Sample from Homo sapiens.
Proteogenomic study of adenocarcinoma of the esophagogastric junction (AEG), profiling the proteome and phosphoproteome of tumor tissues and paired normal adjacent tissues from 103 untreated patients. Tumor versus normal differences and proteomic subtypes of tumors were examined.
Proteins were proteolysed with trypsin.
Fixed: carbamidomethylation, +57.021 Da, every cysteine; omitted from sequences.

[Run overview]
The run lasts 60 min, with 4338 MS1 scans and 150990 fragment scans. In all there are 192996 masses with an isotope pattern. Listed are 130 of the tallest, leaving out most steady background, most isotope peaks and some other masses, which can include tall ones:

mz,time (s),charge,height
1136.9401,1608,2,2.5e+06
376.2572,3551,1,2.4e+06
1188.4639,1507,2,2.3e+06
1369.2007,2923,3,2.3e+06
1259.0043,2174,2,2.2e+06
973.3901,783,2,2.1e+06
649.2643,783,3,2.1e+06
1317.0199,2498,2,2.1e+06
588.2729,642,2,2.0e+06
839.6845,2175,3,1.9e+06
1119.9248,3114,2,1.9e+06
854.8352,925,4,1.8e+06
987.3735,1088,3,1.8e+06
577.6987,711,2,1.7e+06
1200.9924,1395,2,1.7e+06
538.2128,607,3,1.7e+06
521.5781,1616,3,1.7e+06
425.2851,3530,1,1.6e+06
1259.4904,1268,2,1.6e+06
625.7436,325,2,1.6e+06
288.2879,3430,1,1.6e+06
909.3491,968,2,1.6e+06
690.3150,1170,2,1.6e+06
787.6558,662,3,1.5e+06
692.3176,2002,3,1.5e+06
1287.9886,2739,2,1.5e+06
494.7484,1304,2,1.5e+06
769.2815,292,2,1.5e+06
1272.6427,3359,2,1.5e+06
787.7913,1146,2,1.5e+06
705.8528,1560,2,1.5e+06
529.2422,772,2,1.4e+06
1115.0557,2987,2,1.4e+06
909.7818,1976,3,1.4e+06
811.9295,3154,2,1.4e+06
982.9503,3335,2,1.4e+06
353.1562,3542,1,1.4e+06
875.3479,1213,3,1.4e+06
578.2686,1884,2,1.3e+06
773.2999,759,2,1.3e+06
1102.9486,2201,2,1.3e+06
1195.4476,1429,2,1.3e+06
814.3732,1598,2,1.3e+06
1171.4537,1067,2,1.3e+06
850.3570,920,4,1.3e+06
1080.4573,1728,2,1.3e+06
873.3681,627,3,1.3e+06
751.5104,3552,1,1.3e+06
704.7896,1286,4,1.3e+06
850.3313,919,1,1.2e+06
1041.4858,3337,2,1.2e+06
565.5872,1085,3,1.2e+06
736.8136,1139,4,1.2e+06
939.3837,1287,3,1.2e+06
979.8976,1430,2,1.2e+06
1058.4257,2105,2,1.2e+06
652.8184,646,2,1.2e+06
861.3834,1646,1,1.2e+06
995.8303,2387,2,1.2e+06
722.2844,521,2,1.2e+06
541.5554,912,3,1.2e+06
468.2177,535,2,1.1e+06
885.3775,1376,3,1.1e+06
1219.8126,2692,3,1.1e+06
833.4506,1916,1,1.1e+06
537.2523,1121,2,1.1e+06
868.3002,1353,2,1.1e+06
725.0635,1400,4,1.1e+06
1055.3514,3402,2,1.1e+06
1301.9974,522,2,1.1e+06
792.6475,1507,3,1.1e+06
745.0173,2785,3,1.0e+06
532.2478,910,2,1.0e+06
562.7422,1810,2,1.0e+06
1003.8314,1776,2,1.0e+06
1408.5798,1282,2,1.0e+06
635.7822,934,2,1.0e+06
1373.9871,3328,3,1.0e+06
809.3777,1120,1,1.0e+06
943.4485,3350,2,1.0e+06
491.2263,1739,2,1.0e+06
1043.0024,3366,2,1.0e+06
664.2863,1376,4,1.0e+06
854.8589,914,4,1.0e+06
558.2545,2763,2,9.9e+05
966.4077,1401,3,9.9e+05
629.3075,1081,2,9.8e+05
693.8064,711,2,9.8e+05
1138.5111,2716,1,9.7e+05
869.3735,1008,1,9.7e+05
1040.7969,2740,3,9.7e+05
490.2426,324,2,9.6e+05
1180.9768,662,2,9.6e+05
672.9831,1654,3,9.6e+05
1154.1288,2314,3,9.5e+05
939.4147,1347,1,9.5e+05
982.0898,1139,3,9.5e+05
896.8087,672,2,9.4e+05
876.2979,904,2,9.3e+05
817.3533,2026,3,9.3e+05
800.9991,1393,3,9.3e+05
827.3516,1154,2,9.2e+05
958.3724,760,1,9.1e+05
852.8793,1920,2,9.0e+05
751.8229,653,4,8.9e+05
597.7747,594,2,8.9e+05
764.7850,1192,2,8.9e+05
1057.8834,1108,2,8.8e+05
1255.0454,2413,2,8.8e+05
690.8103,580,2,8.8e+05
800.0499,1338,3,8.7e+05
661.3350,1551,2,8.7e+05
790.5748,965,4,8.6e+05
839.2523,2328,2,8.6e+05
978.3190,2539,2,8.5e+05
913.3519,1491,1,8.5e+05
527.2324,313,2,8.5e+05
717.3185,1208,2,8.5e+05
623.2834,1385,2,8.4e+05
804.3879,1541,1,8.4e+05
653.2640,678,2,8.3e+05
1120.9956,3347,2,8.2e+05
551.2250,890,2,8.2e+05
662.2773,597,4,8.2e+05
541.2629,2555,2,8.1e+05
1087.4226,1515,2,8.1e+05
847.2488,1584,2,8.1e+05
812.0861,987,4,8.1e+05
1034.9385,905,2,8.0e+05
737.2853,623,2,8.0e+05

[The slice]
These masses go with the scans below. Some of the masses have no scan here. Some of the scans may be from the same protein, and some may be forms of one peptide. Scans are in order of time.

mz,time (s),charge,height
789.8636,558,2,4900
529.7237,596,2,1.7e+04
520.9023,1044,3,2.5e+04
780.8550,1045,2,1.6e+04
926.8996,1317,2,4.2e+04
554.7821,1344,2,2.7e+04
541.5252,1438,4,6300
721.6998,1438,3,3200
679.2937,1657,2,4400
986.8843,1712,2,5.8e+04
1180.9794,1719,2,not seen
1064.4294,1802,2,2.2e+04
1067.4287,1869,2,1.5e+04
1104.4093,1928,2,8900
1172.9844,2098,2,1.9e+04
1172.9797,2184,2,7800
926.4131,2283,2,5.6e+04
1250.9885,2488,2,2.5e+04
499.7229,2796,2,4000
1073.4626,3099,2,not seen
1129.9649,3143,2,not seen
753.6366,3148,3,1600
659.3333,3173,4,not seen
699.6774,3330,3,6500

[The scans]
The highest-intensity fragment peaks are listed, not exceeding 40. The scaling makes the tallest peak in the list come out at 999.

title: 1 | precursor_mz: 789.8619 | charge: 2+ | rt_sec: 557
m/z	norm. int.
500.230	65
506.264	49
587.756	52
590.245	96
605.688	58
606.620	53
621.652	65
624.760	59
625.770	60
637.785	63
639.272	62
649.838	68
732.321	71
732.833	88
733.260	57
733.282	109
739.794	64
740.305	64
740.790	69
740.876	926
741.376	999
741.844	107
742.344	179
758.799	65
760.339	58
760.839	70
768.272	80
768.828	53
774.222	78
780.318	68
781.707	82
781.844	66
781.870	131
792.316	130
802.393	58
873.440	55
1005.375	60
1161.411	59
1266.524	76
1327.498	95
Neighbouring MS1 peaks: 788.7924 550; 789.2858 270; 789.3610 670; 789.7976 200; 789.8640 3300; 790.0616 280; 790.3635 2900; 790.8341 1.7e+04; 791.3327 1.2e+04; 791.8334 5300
Likeliest peptide: RRPES[+79.9663]APAESSPSK
Estimated confidence: 85%
Competing matches: other (confidence 15%)
Peak labels:
y8: 802.393
y9: 873.440
y12: 1266.524
b11(2+): 624.760
prec-H3PO4(2+): 740.876
prec-H3PO4(2+)+i: 741.376

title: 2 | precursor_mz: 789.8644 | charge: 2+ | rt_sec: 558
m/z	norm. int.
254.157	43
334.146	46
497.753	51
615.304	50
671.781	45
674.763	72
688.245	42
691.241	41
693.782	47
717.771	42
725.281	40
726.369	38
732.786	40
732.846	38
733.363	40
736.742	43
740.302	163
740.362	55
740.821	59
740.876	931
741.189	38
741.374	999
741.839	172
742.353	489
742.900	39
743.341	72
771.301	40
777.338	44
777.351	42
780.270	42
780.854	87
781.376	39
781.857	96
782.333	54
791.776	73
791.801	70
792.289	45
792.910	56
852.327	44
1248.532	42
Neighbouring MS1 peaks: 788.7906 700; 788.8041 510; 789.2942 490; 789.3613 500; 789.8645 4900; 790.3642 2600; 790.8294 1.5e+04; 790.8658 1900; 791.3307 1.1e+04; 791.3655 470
Likeliest peptide: RRPES[+79.9663]APAESSPSK
Estimated confidence: 25%
Competing matches: RRPESAPAESS[+79.9663]PSK (confidence 20%); RRPESAPAES[+79.9663]SPSK (confidence 10%); other (confidence 45%)
Peak labels (best match):
b6: 777.338
b11: 1248.532
prec-H3PO4(2+): 740.876
prec-H2O(2+): 780.854
prec-H3PO4(2+)+i: 741.374

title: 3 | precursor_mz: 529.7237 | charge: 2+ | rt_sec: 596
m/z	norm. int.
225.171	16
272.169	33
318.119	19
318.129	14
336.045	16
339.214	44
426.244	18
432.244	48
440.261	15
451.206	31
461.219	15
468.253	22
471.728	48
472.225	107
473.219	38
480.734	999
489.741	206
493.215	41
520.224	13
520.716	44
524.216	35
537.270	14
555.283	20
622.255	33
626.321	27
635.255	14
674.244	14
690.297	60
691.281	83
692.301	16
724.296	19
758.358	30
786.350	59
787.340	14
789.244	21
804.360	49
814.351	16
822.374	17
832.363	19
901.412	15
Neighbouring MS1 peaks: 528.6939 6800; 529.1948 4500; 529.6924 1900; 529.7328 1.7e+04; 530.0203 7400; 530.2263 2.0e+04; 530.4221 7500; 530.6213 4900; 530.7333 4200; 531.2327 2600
Likeliest peptide: RLS[+79.9663]ESACR
Estimated confidence: 99%
Peak labels:
y4: 493.215
y5: 622.255
b6: 724.296
y2-NH3: 318.119
y6-H3PO4: 691.281
y7-H3PO4: 804.360
b3-H3PO4: 339.214
b4-H3PO4: 468.253
b5-H3PO4: 555.283
b5-H2O: 635.255
b5-H2O(2+): 318.129
b6-H3PO4: 626.321
b7-H3PO4: 786.350
prec-H3PO4(2+): 480.734
prec-H2O(2+): 520.716

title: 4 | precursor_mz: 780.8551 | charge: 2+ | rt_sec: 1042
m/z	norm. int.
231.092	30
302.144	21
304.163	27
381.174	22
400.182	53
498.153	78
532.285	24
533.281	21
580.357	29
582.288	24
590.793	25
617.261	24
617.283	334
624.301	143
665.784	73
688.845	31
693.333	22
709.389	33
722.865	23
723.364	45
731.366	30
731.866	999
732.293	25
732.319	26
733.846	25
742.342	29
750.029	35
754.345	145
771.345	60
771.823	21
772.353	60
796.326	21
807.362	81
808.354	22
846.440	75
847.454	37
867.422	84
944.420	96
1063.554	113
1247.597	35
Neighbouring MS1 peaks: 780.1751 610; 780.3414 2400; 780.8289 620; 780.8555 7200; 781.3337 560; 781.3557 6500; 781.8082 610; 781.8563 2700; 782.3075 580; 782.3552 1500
Likeliest peptide: SKS[+79.9663]DPVLHPSEER
Estimated confidence: 98%
Peak labels:
y2: 304.163
y5: 617.283
y6: 754.345
y7: 867.422
y9: 1063.554
y9(2+): 532.285
b4: 498.153
b7: 807.362
b8: 944.420
y11-H3PO4: 1247.597
y11-H3PO4(2+): 624.301
b4-H3PO4: 400.182
b7-H3PO4: 709.389
b8-H3PO4: 846.440
prec-H3PO4(2+): 731.866
prec-NH3(2+): 772.353

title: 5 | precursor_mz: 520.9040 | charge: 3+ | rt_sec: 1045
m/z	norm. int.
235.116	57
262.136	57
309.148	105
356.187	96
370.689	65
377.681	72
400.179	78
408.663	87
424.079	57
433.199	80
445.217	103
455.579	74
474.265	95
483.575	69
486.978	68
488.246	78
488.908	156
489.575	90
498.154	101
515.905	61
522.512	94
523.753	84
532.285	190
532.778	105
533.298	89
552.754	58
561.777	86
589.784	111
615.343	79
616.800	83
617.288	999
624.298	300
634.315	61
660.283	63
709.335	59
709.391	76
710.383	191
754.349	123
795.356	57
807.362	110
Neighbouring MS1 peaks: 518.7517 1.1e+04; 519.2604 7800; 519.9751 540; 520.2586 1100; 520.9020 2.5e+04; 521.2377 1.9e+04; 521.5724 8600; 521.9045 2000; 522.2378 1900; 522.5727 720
Same neutral mass as scan 4, at another charge and at about the same time. The peaks in common include scan 4's b4, b7, y5, y6 and y9(2+).
Likeliest peptide: SKS[+79.9663]DPVLHPSEER
Estimated confidence: 85%
Competing matches: S[+79.9663]KSDPVLHPSEER (confidence 10%)
Peak labels (best match):
y3: 433.199
y5: 617.288
y5(2+): 309.148
y6: 754.349
y6(2+): 377.681
y9(2+): 532.285
y10(2+): 589.784
b4: 498.154
b7: 807.362
y11-H3PO4(2+): 624.298
b4-H3PO4: 400.179
b7-H3PO4: 709.391
prec-H3PO4(3+): 488.246

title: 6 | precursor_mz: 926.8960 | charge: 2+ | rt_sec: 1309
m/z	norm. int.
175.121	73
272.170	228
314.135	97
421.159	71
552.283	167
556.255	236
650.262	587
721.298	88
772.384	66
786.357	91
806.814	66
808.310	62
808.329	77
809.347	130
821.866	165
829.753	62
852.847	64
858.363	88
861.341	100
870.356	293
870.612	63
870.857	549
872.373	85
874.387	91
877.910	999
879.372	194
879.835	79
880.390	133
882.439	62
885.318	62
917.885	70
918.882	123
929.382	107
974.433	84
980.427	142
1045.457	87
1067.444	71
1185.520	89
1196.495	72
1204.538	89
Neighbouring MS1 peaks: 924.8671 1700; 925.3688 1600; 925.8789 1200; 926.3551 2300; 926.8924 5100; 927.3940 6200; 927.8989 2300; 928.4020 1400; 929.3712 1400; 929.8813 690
Likeliest peptide: IPESETESTASAPNS[+79.9663]PR
Estimated confidence: 99%
Peak labels:
y1: 175.121
y2: 272.170
y5: 650.262
y6: 721.298
y7: 808.329
y8: 879.372
y9: 980.427
y10: 1067.444
y11: 1196.495
y16(2+): 870.356
b5: 556.255
b7: 786.357
b9: 974.433
b10: 1045.457
y3-H2O: 421.159
y5-H3PO4: 552.283
y9-H3PO4: 882.439
y16-H2O(2+): 861.341
b12-H2O: 1185.520
prec-H3PO4(2+): 877.910
prec-H2O(2+): 917.885
PES internal: 314.135
y16(2+)+i: 870.857

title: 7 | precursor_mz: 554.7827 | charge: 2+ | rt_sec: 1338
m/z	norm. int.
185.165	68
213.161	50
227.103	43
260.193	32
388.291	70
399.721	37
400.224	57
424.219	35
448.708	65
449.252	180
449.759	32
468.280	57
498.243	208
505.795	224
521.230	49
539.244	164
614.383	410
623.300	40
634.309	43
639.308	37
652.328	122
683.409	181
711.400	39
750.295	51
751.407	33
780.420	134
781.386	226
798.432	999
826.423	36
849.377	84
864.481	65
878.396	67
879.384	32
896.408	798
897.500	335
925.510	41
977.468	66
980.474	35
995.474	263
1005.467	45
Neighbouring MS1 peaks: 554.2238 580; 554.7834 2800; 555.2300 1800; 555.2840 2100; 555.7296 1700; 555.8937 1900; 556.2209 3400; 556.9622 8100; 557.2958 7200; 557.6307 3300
Likeliest peptide: IVDS[+79.9663]PEKLK
Estimated confidence: 99%
Peak labels:
y2: 260.193
y3: 388.291
y5: 614.383
y6: 781.386
y7: 896.408
y7(2+): 448.708
y8: 995.474
y8(2+): 498.243
b2: 213.161
b7: 849.377
y6-H3PO4: 683.409
y7-H3PO4: 798.432
y7-H2O: 878.396
y7-NH3: 879.384
y7-H3PO4(2+): 399.721
y8-H3PO4: 897.500
y8-H2O: 977.468
y8-H3PO4(2+): 449.252
b6-H3PO4: 623.300
b7-H3PO4: 751.407
b8-H3PO4: 864.481
a2: 185.165
prec-H3PO4(2+): 505.795
PE internal: 227.103
PEKL internal: 468.280

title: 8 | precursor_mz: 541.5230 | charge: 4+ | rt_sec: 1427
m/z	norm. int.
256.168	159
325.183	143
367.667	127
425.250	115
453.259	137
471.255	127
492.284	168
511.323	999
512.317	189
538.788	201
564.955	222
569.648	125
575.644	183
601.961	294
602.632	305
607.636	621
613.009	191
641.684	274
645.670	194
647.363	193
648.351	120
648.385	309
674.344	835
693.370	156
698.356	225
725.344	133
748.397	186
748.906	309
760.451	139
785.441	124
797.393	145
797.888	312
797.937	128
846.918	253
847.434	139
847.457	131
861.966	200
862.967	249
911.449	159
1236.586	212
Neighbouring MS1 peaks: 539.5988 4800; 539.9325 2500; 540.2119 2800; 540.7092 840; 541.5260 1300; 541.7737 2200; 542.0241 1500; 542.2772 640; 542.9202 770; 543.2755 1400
Likeliest peptide: AASLQVPRPS[+79.9663]PGHHHPPAVK
Estimated confidence: 90%
Peak labels:
y5: 511.323
y5(2+): 256.168
y6: 648.385
y7: 785.441
y10(2+): 538.788
y14(2+): 797.393
y15(2+): 846.918
y15(3+): 564.955
y16(3+): 607.636
y18(3+): 674.344
b5: 471.255
y14-H3PO4(2+): 748.397
y15-H3PO4(2+): 797.937
y16-H3PO4(2+): 861.966
b4-H2O: 325.183

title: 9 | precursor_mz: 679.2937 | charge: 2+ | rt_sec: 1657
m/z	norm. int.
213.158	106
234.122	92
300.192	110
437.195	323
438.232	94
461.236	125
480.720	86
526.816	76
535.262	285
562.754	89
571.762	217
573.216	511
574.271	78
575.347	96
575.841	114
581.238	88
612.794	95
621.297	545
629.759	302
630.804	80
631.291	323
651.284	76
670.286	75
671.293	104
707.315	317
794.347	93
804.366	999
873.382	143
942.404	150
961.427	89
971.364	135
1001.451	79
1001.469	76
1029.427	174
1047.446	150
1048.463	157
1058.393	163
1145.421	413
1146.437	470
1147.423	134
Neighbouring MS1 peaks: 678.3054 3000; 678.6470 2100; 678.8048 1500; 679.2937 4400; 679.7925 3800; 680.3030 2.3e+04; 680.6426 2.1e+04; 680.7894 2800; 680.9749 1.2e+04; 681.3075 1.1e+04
Likeliest peptide: VLSSS[+79.9663]PGDSCLR
Estimated confidence: 99%
Peak labels:
y4: 535.262
y6: 707.315
y7: 804.366
y8: 971.364
y9: 1058.393
y10: 1145.421
y10(2+): 573.216
y11(2+): 629.759
b2: 213.158
b3: 300.192
y8-H3PO4: 873.382
y8-H3PO4(2+): 437.195
y9-H3PO4(2+): 480.720
y10-H3PO4: 1047.446
prec-H2O(2+): 670.286

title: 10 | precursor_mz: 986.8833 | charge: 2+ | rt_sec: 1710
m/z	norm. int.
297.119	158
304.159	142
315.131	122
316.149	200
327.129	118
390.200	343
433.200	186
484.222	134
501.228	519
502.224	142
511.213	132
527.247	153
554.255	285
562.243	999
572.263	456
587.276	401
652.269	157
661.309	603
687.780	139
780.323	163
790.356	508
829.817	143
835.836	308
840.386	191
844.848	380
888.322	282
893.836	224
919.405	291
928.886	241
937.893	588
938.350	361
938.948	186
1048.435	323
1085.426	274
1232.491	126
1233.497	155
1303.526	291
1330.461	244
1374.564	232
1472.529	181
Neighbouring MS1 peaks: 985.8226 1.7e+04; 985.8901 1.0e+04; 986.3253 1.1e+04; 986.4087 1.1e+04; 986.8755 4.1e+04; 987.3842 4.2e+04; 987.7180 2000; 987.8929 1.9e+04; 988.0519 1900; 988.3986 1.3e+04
Likeliest peptide: SVEGQAAS[+79.9663]DEEEVEEER
Estimated confidence: 99%
Peak labels:
y2: 304.159
y3: 433.200
y4: 562.243
y5: 661.309
y6: 790.356
y7: 919.405
y8: 1048.435
y10: 1330.461
y12: 1472.529
y15(2+): 893.836
b3: 316.149
b5: 501.228
b6: 572.263
y10-H3PO4: 1232.491
y11-H3PO4: 1303.526
y11-H3PO4(2+): 652.269
y12-H3PO4: 1374.564
y12-H3PO4(2+): 687.780
y14-H3PO4(2+): 780.323
y15-H3PO4(2+): 844.848
b6-H2O: 554.255
b11-H3PO4: 1085.426
prec-H3PO4(2+): 937.893
EGQ-H2O internal: 297.119
EGQ internal: 315.131
y10-H3PO4+i: 1233.497

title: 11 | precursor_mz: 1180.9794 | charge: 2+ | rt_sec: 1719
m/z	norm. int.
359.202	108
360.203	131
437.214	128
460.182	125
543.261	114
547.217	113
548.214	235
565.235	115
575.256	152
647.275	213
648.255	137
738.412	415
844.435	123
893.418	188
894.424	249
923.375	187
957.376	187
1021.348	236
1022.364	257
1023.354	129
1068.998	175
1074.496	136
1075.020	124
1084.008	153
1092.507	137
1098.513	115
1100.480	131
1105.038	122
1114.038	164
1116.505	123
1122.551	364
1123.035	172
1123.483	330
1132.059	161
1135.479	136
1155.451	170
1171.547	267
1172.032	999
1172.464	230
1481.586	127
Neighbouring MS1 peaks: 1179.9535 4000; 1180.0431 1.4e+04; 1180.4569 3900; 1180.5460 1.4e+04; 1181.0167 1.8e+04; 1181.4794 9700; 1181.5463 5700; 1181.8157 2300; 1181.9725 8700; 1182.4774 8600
Likeliest peptide: SQSFNTDTTTSGISSM[+15.9949]SSS[+79.9663]PSR
Estimated confidence: 35%
Competing matches: SQSFNTDTTTSGISSM[+15.9949]S[+79.9663]SSPSR (confidence 10%); SQSFNTDTTTSGISSM[+15.9949]SS[+79.9663]SPSR (confidence 10%); other (confidence 45%)
Peak labels (best match):
y3: 359.202
y9: 1021.348
y9-H3PO4: 923.375
b5-NH3: 547.217
b6-H2O: 647.275
b6-NH3: 648.255
prec-NH3(2+): 1172.464

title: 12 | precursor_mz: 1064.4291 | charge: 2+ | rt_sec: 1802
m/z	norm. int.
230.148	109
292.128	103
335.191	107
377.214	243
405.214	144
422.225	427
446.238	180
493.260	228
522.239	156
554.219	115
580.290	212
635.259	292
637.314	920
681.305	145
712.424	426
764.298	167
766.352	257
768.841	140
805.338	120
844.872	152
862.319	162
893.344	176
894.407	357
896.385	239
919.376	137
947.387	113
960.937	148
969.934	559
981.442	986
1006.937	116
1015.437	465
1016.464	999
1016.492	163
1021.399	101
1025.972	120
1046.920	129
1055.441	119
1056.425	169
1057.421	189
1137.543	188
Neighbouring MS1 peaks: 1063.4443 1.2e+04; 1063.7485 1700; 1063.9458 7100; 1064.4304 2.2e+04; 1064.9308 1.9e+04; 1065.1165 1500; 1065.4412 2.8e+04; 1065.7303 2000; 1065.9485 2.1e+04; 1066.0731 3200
Likeliest peptide: FSGISGCS[+79.9663]DGVSQEGSASSTK
Estimated confidence: 70%
Competing matches: FSGIS[+79.9663]GCSDGVSQEGSASSTK (confidence 30%)
Peak labels (best match):
y3: 335.191
y4: 422.225
y5: 493.260
y6: 580.290
y7: 637.314
y8: 766.352
y9: 894.407
y10: 981.442
y12: 1137.543
y17(2+): 862.319
y19(2+): 947.387
b3: 292.128
b4: 405.214
y2-H2O: 230.148
b9-H3PO4: 893.344
a4: 377.214
prec-H3PO4(2+): 1015.437
prec-H2O(2+): 1055.441

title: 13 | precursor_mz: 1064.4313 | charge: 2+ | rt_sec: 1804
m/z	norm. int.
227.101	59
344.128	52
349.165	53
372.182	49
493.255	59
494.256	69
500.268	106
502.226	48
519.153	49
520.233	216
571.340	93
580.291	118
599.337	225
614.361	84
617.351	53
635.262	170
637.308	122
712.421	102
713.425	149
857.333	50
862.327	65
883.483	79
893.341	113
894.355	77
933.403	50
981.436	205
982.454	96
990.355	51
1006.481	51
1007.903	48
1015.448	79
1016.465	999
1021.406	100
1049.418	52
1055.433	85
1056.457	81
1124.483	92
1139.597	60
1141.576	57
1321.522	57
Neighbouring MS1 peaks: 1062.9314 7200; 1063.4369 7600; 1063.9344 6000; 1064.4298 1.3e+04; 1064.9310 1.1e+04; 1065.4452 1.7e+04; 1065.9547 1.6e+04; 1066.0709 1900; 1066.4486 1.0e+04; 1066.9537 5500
Likeliest peptide: FSGISGCS[+79.9663]DGVSQEGSASSTK
Estimated confidence: 55%
Competing matches: FSGIS[+79.9663]GCSDGVSQEGSASSTK (confidence 30%); FS[+79.9663]GISGCSDGVSQEGSASSTK (confidence 5%)
Peak labels (best match):
y5: 493.255
y6: 580.291
y7: 637.308
y10: 981.436
y17(2+): 862.327
b9-H3PO4: 893.341
b11-H3PO4: 1049.418
GVSQ internal: 372.182

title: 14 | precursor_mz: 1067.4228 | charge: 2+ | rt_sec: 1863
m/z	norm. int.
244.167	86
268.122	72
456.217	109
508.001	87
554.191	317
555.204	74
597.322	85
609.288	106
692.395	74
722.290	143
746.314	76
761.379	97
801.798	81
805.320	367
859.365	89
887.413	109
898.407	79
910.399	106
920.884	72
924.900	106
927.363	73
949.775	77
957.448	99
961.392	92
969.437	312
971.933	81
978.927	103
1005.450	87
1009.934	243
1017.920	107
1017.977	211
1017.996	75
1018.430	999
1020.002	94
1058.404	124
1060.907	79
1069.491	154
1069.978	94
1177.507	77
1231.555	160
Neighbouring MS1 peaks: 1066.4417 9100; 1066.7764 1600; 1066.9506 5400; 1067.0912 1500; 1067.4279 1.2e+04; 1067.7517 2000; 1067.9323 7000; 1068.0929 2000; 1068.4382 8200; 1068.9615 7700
Likeliest peptide: TDRT[+79.9663]PAT[+79.9663]PEEDLDDATAR
Estimated confidence: 85%
Competing matches: T[+79.9663]DRTPAT[+79.9663]PEEDLDDATAR (confidence 5%)
Peak labels (best match):
y7: 761.379
y9: 1005.450
y11: 1231.555
b4: 554.191
b6: 722.290
y16-H3PO4(2+): 910.399
b4-H3PO4: 456.217
b7-H3PO4: 805.320
prec-H3PO4(2+): 1018.430
prec-H2O(2+): 1058.404

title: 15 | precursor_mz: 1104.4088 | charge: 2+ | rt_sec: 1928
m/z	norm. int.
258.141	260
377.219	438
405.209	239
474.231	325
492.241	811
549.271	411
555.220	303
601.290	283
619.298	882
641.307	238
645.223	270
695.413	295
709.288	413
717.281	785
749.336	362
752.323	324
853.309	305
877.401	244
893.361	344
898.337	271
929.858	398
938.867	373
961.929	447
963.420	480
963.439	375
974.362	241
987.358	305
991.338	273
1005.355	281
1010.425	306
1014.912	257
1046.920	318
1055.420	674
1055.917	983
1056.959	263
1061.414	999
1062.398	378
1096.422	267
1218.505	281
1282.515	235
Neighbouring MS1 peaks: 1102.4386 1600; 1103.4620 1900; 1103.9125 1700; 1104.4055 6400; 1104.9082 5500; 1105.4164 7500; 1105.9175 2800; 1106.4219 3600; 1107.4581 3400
Likeliest peptide: FSGISGCS[+79.9663]DGVSQEGSASS[+79.9663]TK
Estimated confidence: 30%
Competing matches: FSGISGCS[+79.9663]DGVSQEGSAS[+79.9663]STK (confidence 25%); FSGISGCS[+79.9663]DGVSQEGSASST[+79.9663]K (confidence 15%); FSGISGCS[+79.9663]DGVSQEGS[+79.9663]ASSTK (confidence 5%); other (confidence 25%)
Peak labels (best match):
y7: 717.281
y10: 1061.414
y19(2+): 987.358
b4: 405.209
b5: 492.241
b6: 549.271
b7: 709.288
b9: 991.338
y5-H2O: 555.220
y7-H3PO4: 619.298
y10-H3PO4: 963.439
y17-H3PO4(2+): 853.309
b5-H2O: 474.231
b9-H3PO4: 893.361
a4: 377.219
prec-H3PO4(2+): 1055.420
prec-H3PO4(2+)+i: 1055.917

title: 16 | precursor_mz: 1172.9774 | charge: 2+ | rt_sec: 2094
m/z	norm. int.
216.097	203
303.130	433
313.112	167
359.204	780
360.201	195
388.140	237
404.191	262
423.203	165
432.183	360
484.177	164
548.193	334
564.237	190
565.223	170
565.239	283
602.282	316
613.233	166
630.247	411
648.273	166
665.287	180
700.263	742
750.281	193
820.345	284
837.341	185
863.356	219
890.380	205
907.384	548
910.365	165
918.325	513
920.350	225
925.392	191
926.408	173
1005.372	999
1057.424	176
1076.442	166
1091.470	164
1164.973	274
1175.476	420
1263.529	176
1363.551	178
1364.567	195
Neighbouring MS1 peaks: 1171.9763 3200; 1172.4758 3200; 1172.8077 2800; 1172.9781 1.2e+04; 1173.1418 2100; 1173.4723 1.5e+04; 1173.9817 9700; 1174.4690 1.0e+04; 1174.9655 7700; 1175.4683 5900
Likeliest peptide: SQSFNTDTTTSGISSMSSS[+79.9663]PSR
Estimated confidence: 90%
Peak labels:
y3: 359.204
y5: 613.233
y6: 700.263
y8: 918.325
y9: 1005.372
y11: 1175.476
y13: 1363.551
b2: 216.097
b3: 303.130
b5: 564.237
b6: 665.287
y6-H3PO4: 602.282
y9-H3PO4: 907.384
b4-H2O: 432.183
b8-H2O: 863.356

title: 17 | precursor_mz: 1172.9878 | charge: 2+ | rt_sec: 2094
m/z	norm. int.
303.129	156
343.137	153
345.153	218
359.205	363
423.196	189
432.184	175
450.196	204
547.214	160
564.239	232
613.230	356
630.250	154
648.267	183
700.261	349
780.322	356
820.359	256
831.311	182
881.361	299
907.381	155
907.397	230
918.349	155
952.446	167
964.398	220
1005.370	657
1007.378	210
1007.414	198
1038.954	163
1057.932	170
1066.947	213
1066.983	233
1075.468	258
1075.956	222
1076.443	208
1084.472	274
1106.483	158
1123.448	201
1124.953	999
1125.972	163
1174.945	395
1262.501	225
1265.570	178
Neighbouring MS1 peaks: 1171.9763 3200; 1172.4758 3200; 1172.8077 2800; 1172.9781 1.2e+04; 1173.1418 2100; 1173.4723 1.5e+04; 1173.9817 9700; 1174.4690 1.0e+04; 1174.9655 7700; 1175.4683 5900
The same precursor as scan 16 and at about the same time. The peaks in common include that scan's b3, b5, y3, y5, y6 and y9.
Likeliest peptide: SQSFNTDTTTSGISSMSSS[+79.9663]PSR
Estimated confidence: 85%
Competing matches: SQSFNTDTTTSGISSMS[+79.9663]SSPSR (confidence 5%); SQSFNTDTTTSGISSMSS[+79.9663]SPSR (confidence 5%)
Peak labels (best match):
y3: 359.205
y5: 613.230
y6: 700.261
y7: 831.311
y8: 918.349
y9: 1005.370
y12: 1262.501
b3: 303.129
b4: 450.196
b5: 564.239
b7: 780.322
b8: 881.361
y8-H3PO4: 820.359
y9-H3PO4: 907.397
y13-H3PO4: 1265.570
b4-H2O: 432.184
b5-NH3: 547.214
b6-NH3: 648.267
b9-H2O: 964.398

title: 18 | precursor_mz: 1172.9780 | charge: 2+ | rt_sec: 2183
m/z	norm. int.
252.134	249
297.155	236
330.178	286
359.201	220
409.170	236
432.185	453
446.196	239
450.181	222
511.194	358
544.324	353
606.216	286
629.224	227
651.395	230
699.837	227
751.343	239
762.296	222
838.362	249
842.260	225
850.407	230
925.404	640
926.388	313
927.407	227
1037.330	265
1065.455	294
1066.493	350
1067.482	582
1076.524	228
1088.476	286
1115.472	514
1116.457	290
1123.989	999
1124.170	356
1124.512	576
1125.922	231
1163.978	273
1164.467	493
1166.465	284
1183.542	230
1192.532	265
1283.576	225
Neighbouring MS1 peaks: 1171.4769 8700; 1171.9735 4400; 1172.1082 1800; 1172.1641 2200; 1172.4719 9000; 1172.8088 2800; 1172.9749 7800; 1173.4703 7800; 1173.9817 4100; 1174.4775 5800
Likeliest peptide: S[+79.9663]QSFNTDTTTSGISSMSSSPSR
Estimated confidence: 70%
Competing matches: SQS[+79.9663]FNTDTTTSGISSMSSSPSR (confidence 5%); SQSFNTDTT[+79.9663]TSGISSMSSSPSR (confidence 5%); other (confidence 20%)
Peak labels (best match):
y3: 359.201
y7: 751.343
y8: 838.362
y9: 925.404
y13: 1283.576
b4-H3PO4: 432.185
b7-H3PO4: 762.296
b7-H2O: 842.260
b10-H3PO4: 1065.455
prec-H3PO4(2+): 1123.989
prec-H2O(2+): 1163.978
prec-NH3(2+): 1164.467

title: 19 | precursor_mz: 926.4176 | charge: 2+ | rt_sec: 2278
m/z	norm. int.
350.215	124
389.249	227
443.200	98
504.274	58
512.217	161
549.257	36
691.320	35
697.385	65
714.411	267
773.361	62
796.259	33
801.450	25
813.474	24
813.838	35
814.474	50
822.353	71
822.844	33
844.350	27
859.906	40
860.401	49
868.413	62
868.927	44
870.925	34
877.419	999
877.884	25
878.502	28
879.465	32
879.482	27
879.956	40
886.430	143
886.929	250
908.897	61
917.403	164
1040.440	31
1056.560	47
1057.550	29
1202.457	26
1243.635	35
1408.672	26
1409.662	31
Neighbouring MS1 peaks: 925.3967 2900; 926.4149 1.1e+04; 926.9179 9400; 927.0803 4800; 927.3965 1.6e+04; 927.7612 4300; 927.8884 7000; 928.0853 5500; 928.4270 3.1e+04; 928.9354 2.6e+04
Likeliest peptide: GRNDS[+79.9663]GEENVPLDLTR
Estimated confidence: 90%
Peak labels:
y3: 389.249
y4: 504.274
y6: 714.411
y7: 813.474
y9: 1056.560
b4: 443.200
b7: 796.259
y6-NH3: 697.385
b5-H3PO4: 512.217
b10-H3PO4: 1040.440
prec-H3PO4(2+): 877.419
prec-H2O(2+): 917.403

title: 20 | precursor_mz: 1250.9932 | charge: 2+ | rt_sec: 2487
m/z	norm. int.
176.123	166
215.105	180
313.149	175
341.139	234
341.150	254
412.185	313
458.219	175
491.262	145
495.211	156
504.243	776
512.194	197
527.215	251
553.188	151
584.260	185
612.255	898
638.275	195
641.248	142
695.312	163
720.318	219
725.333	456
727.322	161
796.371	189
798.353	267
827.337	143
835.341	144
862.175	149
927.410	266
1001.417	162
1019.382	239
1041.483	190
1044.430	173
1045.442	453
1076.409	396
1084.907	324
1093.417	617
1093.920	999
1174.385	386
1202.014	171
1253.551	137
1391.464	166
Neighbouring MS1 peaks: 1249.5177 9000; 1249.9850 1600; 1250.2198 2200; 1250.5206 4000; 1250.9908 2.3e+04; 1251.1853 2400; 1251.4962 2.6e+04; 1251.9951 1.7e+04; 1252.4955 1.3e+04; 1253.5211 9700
Likeliest peptide: DVTPGDAAAELATDGDS[+79.9663]DTDEEAR
Estimated confidence: 90%
Peak labels:
y4: 504.243
y6: 720.318
y7: 835.341
y10: 1174.385
y21(2+): 1093.417
b2: 215.105
b8: 727.322
b9: 798.353
b10: 927.410
y9-H3PO4: 1019.382
y10-H3PO4: 1076.409
y21-H3PO4(2+): 1044.430
y21-NH3(2+): 1084.907
b7-H2O: 638.275
prec-H3PO4(2+): 1202.014
PGDAA internal: 412.185
y21(2+)+i: 1093.920

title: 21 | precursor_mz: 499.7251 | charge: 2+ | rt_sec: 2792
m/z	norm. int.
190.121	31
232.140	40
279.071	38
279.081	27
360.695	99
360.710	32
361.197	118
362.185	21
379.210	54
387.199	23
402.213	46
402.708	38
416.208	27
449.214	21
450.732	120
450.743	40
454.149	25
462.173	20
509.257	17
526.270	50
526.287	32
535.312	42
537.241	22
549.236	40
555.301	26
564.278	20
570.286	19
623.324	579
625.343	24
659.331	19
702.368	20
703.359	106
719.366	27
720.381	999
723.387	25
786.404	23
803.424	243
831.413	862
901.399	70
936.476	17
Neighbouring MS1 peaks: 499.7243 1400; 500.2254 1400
Likeliest peptide: PT[+79.9663]PPFFGR
Estimated confidence: 99%
Peak labels:
y2: 232.140
y3: 379.210
y4: 526.270
y5: 623.324
y6: 720.381
y6(2+): 360.695
y7: 901.399
b2: 279.071
y3-H2O: 361.197
y3-NH3: 362.185
y4-NH3: 509.257
y6-NH3: 703.359
y7-H3PO4: 803.424
y7-H3PO4(2+): 402.213
prec-H3PO4(2+): 450.743

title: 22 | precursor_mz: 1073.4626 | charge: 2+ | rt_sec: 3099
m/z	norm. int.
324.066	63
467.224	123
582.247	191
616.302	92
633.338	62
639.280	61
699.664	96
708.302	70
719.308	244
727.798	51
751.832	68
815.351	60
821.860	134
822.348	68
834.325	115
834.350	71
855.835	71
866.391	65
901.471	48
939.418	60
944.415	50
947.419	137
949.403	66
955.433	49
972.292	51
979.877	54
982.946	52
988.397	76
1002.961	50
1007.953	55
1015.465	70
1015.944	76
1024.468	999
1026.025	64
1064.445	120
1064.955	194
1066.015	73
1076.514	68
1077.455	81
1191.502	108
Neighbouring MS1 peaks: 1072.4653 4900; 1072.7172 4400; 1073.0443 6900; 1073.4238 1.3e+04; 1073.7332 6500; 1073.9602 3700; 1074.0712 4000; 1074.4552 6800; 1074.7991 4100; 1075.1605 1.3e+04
Likeliest peptide: LGFTQS[+79.9663]QIDEIDHDYER
Estimated confidence: 90%
Competing matches: LGFT[+79.9663]QSQIDEIDHDYER (confidence 5%)
Peak labels (best match):
y3: 467.224
y4: 582.247
y5: 719.308
y6: 834.350
y7: 947.419
y9: 1191.502
y15(2+): 988.397
b8: 955.433
y11-NH3(2+): 708.302
y13-H3PO4(2+): 815.351
y13-NH3(2+): 855.835
y15-H3PO4(2+): 939.418
y15-NH3(2+): 979.877
b6-H3PO4: 616.302
prec-H3PO4(2+): 1024.468
prec-H2O(2+): 1064.445
prec-NH3(2+): 1064.955

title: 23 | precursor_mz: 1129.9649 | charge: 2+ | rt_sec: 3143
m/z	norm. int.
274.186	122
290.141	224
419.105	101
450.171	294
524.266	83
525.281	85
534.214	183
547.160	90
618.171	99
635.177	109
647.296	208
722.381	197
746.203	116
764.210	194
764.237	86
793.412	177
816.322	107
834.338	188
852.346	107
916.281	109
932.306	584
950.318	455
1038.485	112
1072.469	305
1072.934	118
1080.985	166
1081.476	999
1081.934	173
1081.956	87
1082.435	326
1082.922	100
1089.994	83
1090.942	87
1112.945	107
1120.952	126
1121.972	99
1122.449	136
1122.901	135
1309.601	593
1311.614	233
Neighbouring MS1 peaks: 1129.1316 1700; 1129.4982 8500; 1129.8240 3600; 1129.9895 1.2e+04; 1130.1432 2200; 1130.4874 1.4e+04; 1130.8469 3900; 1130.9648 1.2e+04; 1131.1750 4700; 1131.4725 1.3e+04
Likeliest peptide: HNS[+79.9663]ESESVPSSMFILEDDR
Estimated confidence: 90%
Competing matches: HNSES[+79.9663]ESVPSSMFILEDDR (confidence 5%)
Peak labels (best match):
y2: 290.141
y4: 534.214
y5: 647.296
y8: 1038.485
y11: 1309.601
b3: 419.105
b5: 635.177
b8: 950.318
b4-H3PO4: 450.171
b6-H2O: 746.203
b8-H3PO4: 852.346
b8-H2O: 932.306
prec-H2O(2+): 1120.952

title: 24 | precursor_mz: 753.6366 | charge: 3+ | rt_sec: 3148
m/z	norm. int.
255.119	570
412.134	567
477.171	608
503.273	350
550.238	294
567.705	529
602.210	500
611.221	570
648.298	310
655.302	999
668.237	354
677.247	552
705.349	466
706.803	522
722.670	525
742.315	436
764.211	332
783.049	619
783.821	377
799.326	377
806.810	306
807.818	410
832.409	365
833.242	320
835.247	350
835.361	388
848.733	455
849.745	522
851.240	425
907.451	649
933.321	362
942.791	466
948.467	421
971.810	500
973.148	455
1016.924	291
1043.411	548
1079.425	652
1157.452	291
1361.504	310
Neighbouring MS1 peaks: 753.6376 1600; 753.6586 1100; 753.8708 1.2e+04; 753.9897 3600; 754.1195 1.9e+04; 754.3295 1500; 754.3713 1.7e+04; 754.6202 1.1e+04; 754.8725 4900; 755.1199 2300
Likeliest peptide: HNS[+79.9663]ESESVPSSMFILEDDR
Estimated confidence: 55%
Competing matches: HNSES[+79.9663]ESVPSSMFILEDDR (confidence 30%)
Peak labels (best match):
y7: 907.451
y11(2+): 655.302
b6: 764.211
b7: 851.240
b10(2+): 567.705
b11(2+): 611.221
b14(2+): 806.810
b7-H2O: 833.242
b11-H2O(2+): 602.210
b12-NH3(2+): 668.237

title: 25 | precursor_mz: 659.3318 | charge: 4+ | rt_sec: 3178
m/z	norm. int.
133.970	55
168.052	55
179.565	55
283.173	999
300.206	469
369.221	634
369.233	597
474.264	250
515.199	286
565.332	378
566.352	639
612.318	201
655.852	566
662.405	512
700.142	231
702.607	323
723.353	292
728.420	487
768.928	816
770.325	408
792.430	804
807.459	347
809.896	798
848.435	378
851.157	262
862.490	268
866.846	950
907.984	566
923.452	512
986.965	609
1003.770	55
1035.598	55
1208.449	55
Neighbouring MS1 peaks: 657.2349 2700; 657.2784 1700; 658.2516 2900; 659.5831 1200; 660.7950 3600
Likeliest peptide: HLPS[+79.9663]PPLTQEVDLHSIAGPPVPPR
Estimated confidence: 90%
Peak labels:
y3: 369.221
y5(2+): 283.173
y6: 662.405
y15(2+): 792.430
b4: 515.199
b8: 923.452
b18(2+): 986.965

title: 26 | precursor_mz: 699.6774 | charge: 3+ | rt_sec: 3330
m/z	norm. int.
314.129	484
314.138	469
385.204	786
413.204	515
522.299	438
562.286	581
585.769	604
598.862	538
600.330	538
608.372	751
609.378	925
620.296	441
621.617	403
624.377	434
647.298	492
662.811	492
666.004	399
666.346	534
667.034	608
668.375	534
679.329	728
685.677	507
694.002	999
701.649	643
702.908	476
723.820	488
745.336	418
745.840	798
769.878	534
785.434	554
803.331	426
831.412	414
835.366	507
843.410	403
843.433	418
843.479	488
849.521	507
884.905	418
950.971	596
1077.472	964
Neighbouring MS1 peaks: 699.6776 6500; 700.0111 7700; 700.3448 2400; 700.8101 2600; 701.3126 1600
Likeliest peptide: TPDVFSSS[+79.9663]PLHLQPPPLGK
Estimated confidence: 50%
Competing matches: TPDVFS[+79.9663]SSPLHLQPPPLGK (confidence 20%); TPDVFSS[+79.9663]SPLHLQPPPLGK (confidence 20%)
Peak labels (best match):
y6: 608.372
y8: 849.521
y11(2+): 598.862
y18(3+): 666.004
b3: 314.138
b4: 413.204
b6: 647.298
b13(2+): 745.336
y16-H3PO4(2+): 843.479
prec-H3PO4(3+): 667.034
prec-NH3(3+): 694.002

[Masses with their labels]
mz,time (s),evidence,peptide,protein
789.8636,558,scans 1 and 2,RRPES[+79.9663]APAESSPSK,SOS1
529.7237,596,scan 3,RLS[+79.9663]ESACR,SOS1
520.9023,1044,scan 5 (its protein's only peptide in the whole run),SKS[+79.9663]DPVLHPSEER (site uncertain),ENTREP1 (rests on one peptide)
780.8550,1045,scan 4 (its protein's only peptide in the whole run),SKS[+79.9663]DPVLHPSEER,ENTREP1 (rests on one peptide)
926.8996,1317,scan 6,IPESETESTASAPNS[+79.9663]PR,SOS1
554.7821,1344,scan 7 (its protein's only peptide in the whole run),IVDS[+79.9663]PEKLK,NUF2 (rests on one peptide)
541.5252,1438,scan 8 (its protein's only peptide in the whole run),AASLQVPRPS[+79.9663]PGHHHPPAVK,RHEX (rests on one peptide)
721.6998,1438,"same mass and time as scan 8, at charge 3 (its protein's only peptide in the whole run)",AASLQVPRPS[+79.9663]PGHHHPPAVK,RHEX (rests on one peptide)
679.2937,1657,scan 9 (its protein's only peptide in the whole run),VLSSS[+79.9663]PGDSCLR,PUM1 (rests on one peptide)
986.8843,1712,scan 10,SVEGQAAS[+79.9663]DEEEVEEER,EFCC1
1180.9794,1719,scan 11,SQSFNTDTTTSGISSM[+15.9949]SSS[+79.9663]PSR (only a guess),"RICTOR, if the peptide is right"
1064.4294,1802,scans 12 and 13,FSGISGCS[+79.9663]DGVSQEGSASSTK (site uncertain),RICTOR
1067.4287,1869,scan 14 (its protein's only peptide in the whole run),TDRT[+79.9663]PAT[+79.9663]PEEDLDDATAR (site uncertain),JAKMIP1 (rests on one peptide)
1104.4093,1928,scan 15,FSGISGCS[+79.9663]DGVSQEGSASS[+79.9663]TK (only a guess),"RICTOR, if the peptide is right"
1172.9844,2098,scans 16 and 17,SQSFNTDTTTSGISSMSSS[+79.9663]PSR,RICTOR
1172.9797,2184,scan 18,S[+79.9663]QSFNTDTTTSGISSMSSSPSR (site uncertain),RICTOR
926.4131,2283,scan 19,GRNDS[+79.9663]GEENVPLDLTR,RICTOR
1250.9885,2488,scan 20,DVTPGDAAAELATDGDS[+79.9663]DTDEEAR,EFCC1
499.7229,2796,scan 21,PT[+79.9663]PPFFGR,RBM14
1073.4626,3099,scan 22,LGFTQS[+79.9663]QIDEIDHDYER (site uncertain),RIPK1
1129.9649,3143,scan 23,HNS[+79.9663]ESESVPSSMFILEDDR (site uncertain),RICTOR
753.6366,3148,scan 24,HNS[+79.9663]ESESVPSSMFILEDDR (site uncertain),RICTOR
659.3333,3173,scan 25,HLPS[+79.9663]PPLTQEVDLHSIAGPPVPPR,SOS1
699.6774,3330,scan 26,TPDVFSSS[+79.9663]PLHLQPPPLGK (site uncertain),SOS1

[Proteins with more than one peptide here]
- Scans 1, 3, 6, 25 and 26: 5 peptides of Son of sevenless homolog 1 (SOS1, Q07889). These scans cover residues 399-406, 1068-1084, 1157-1170, 1222-1240 and 1272-1295 of its 1333 residues. Scan 2 may belong here too.
- Scans 10 and 20: 2 peptides of EF-hand and coiled-coil domain-containing protein 1 (EFCC1, Q9HA90). These scans cover residues 107-130 and 387-403 of its 598 residues.
- Scans 12, 13, 16, 17, 18, 19, 23 and 24: 4 peptides of Rapamycin-insensitive companion of mTOR (RICTOR, Q6R327). These scans cover residues 17-32, 1033-1051, 1217-1238 and 1570-1590 of its 1708 residues. Scans 11 and 15 may belong here too.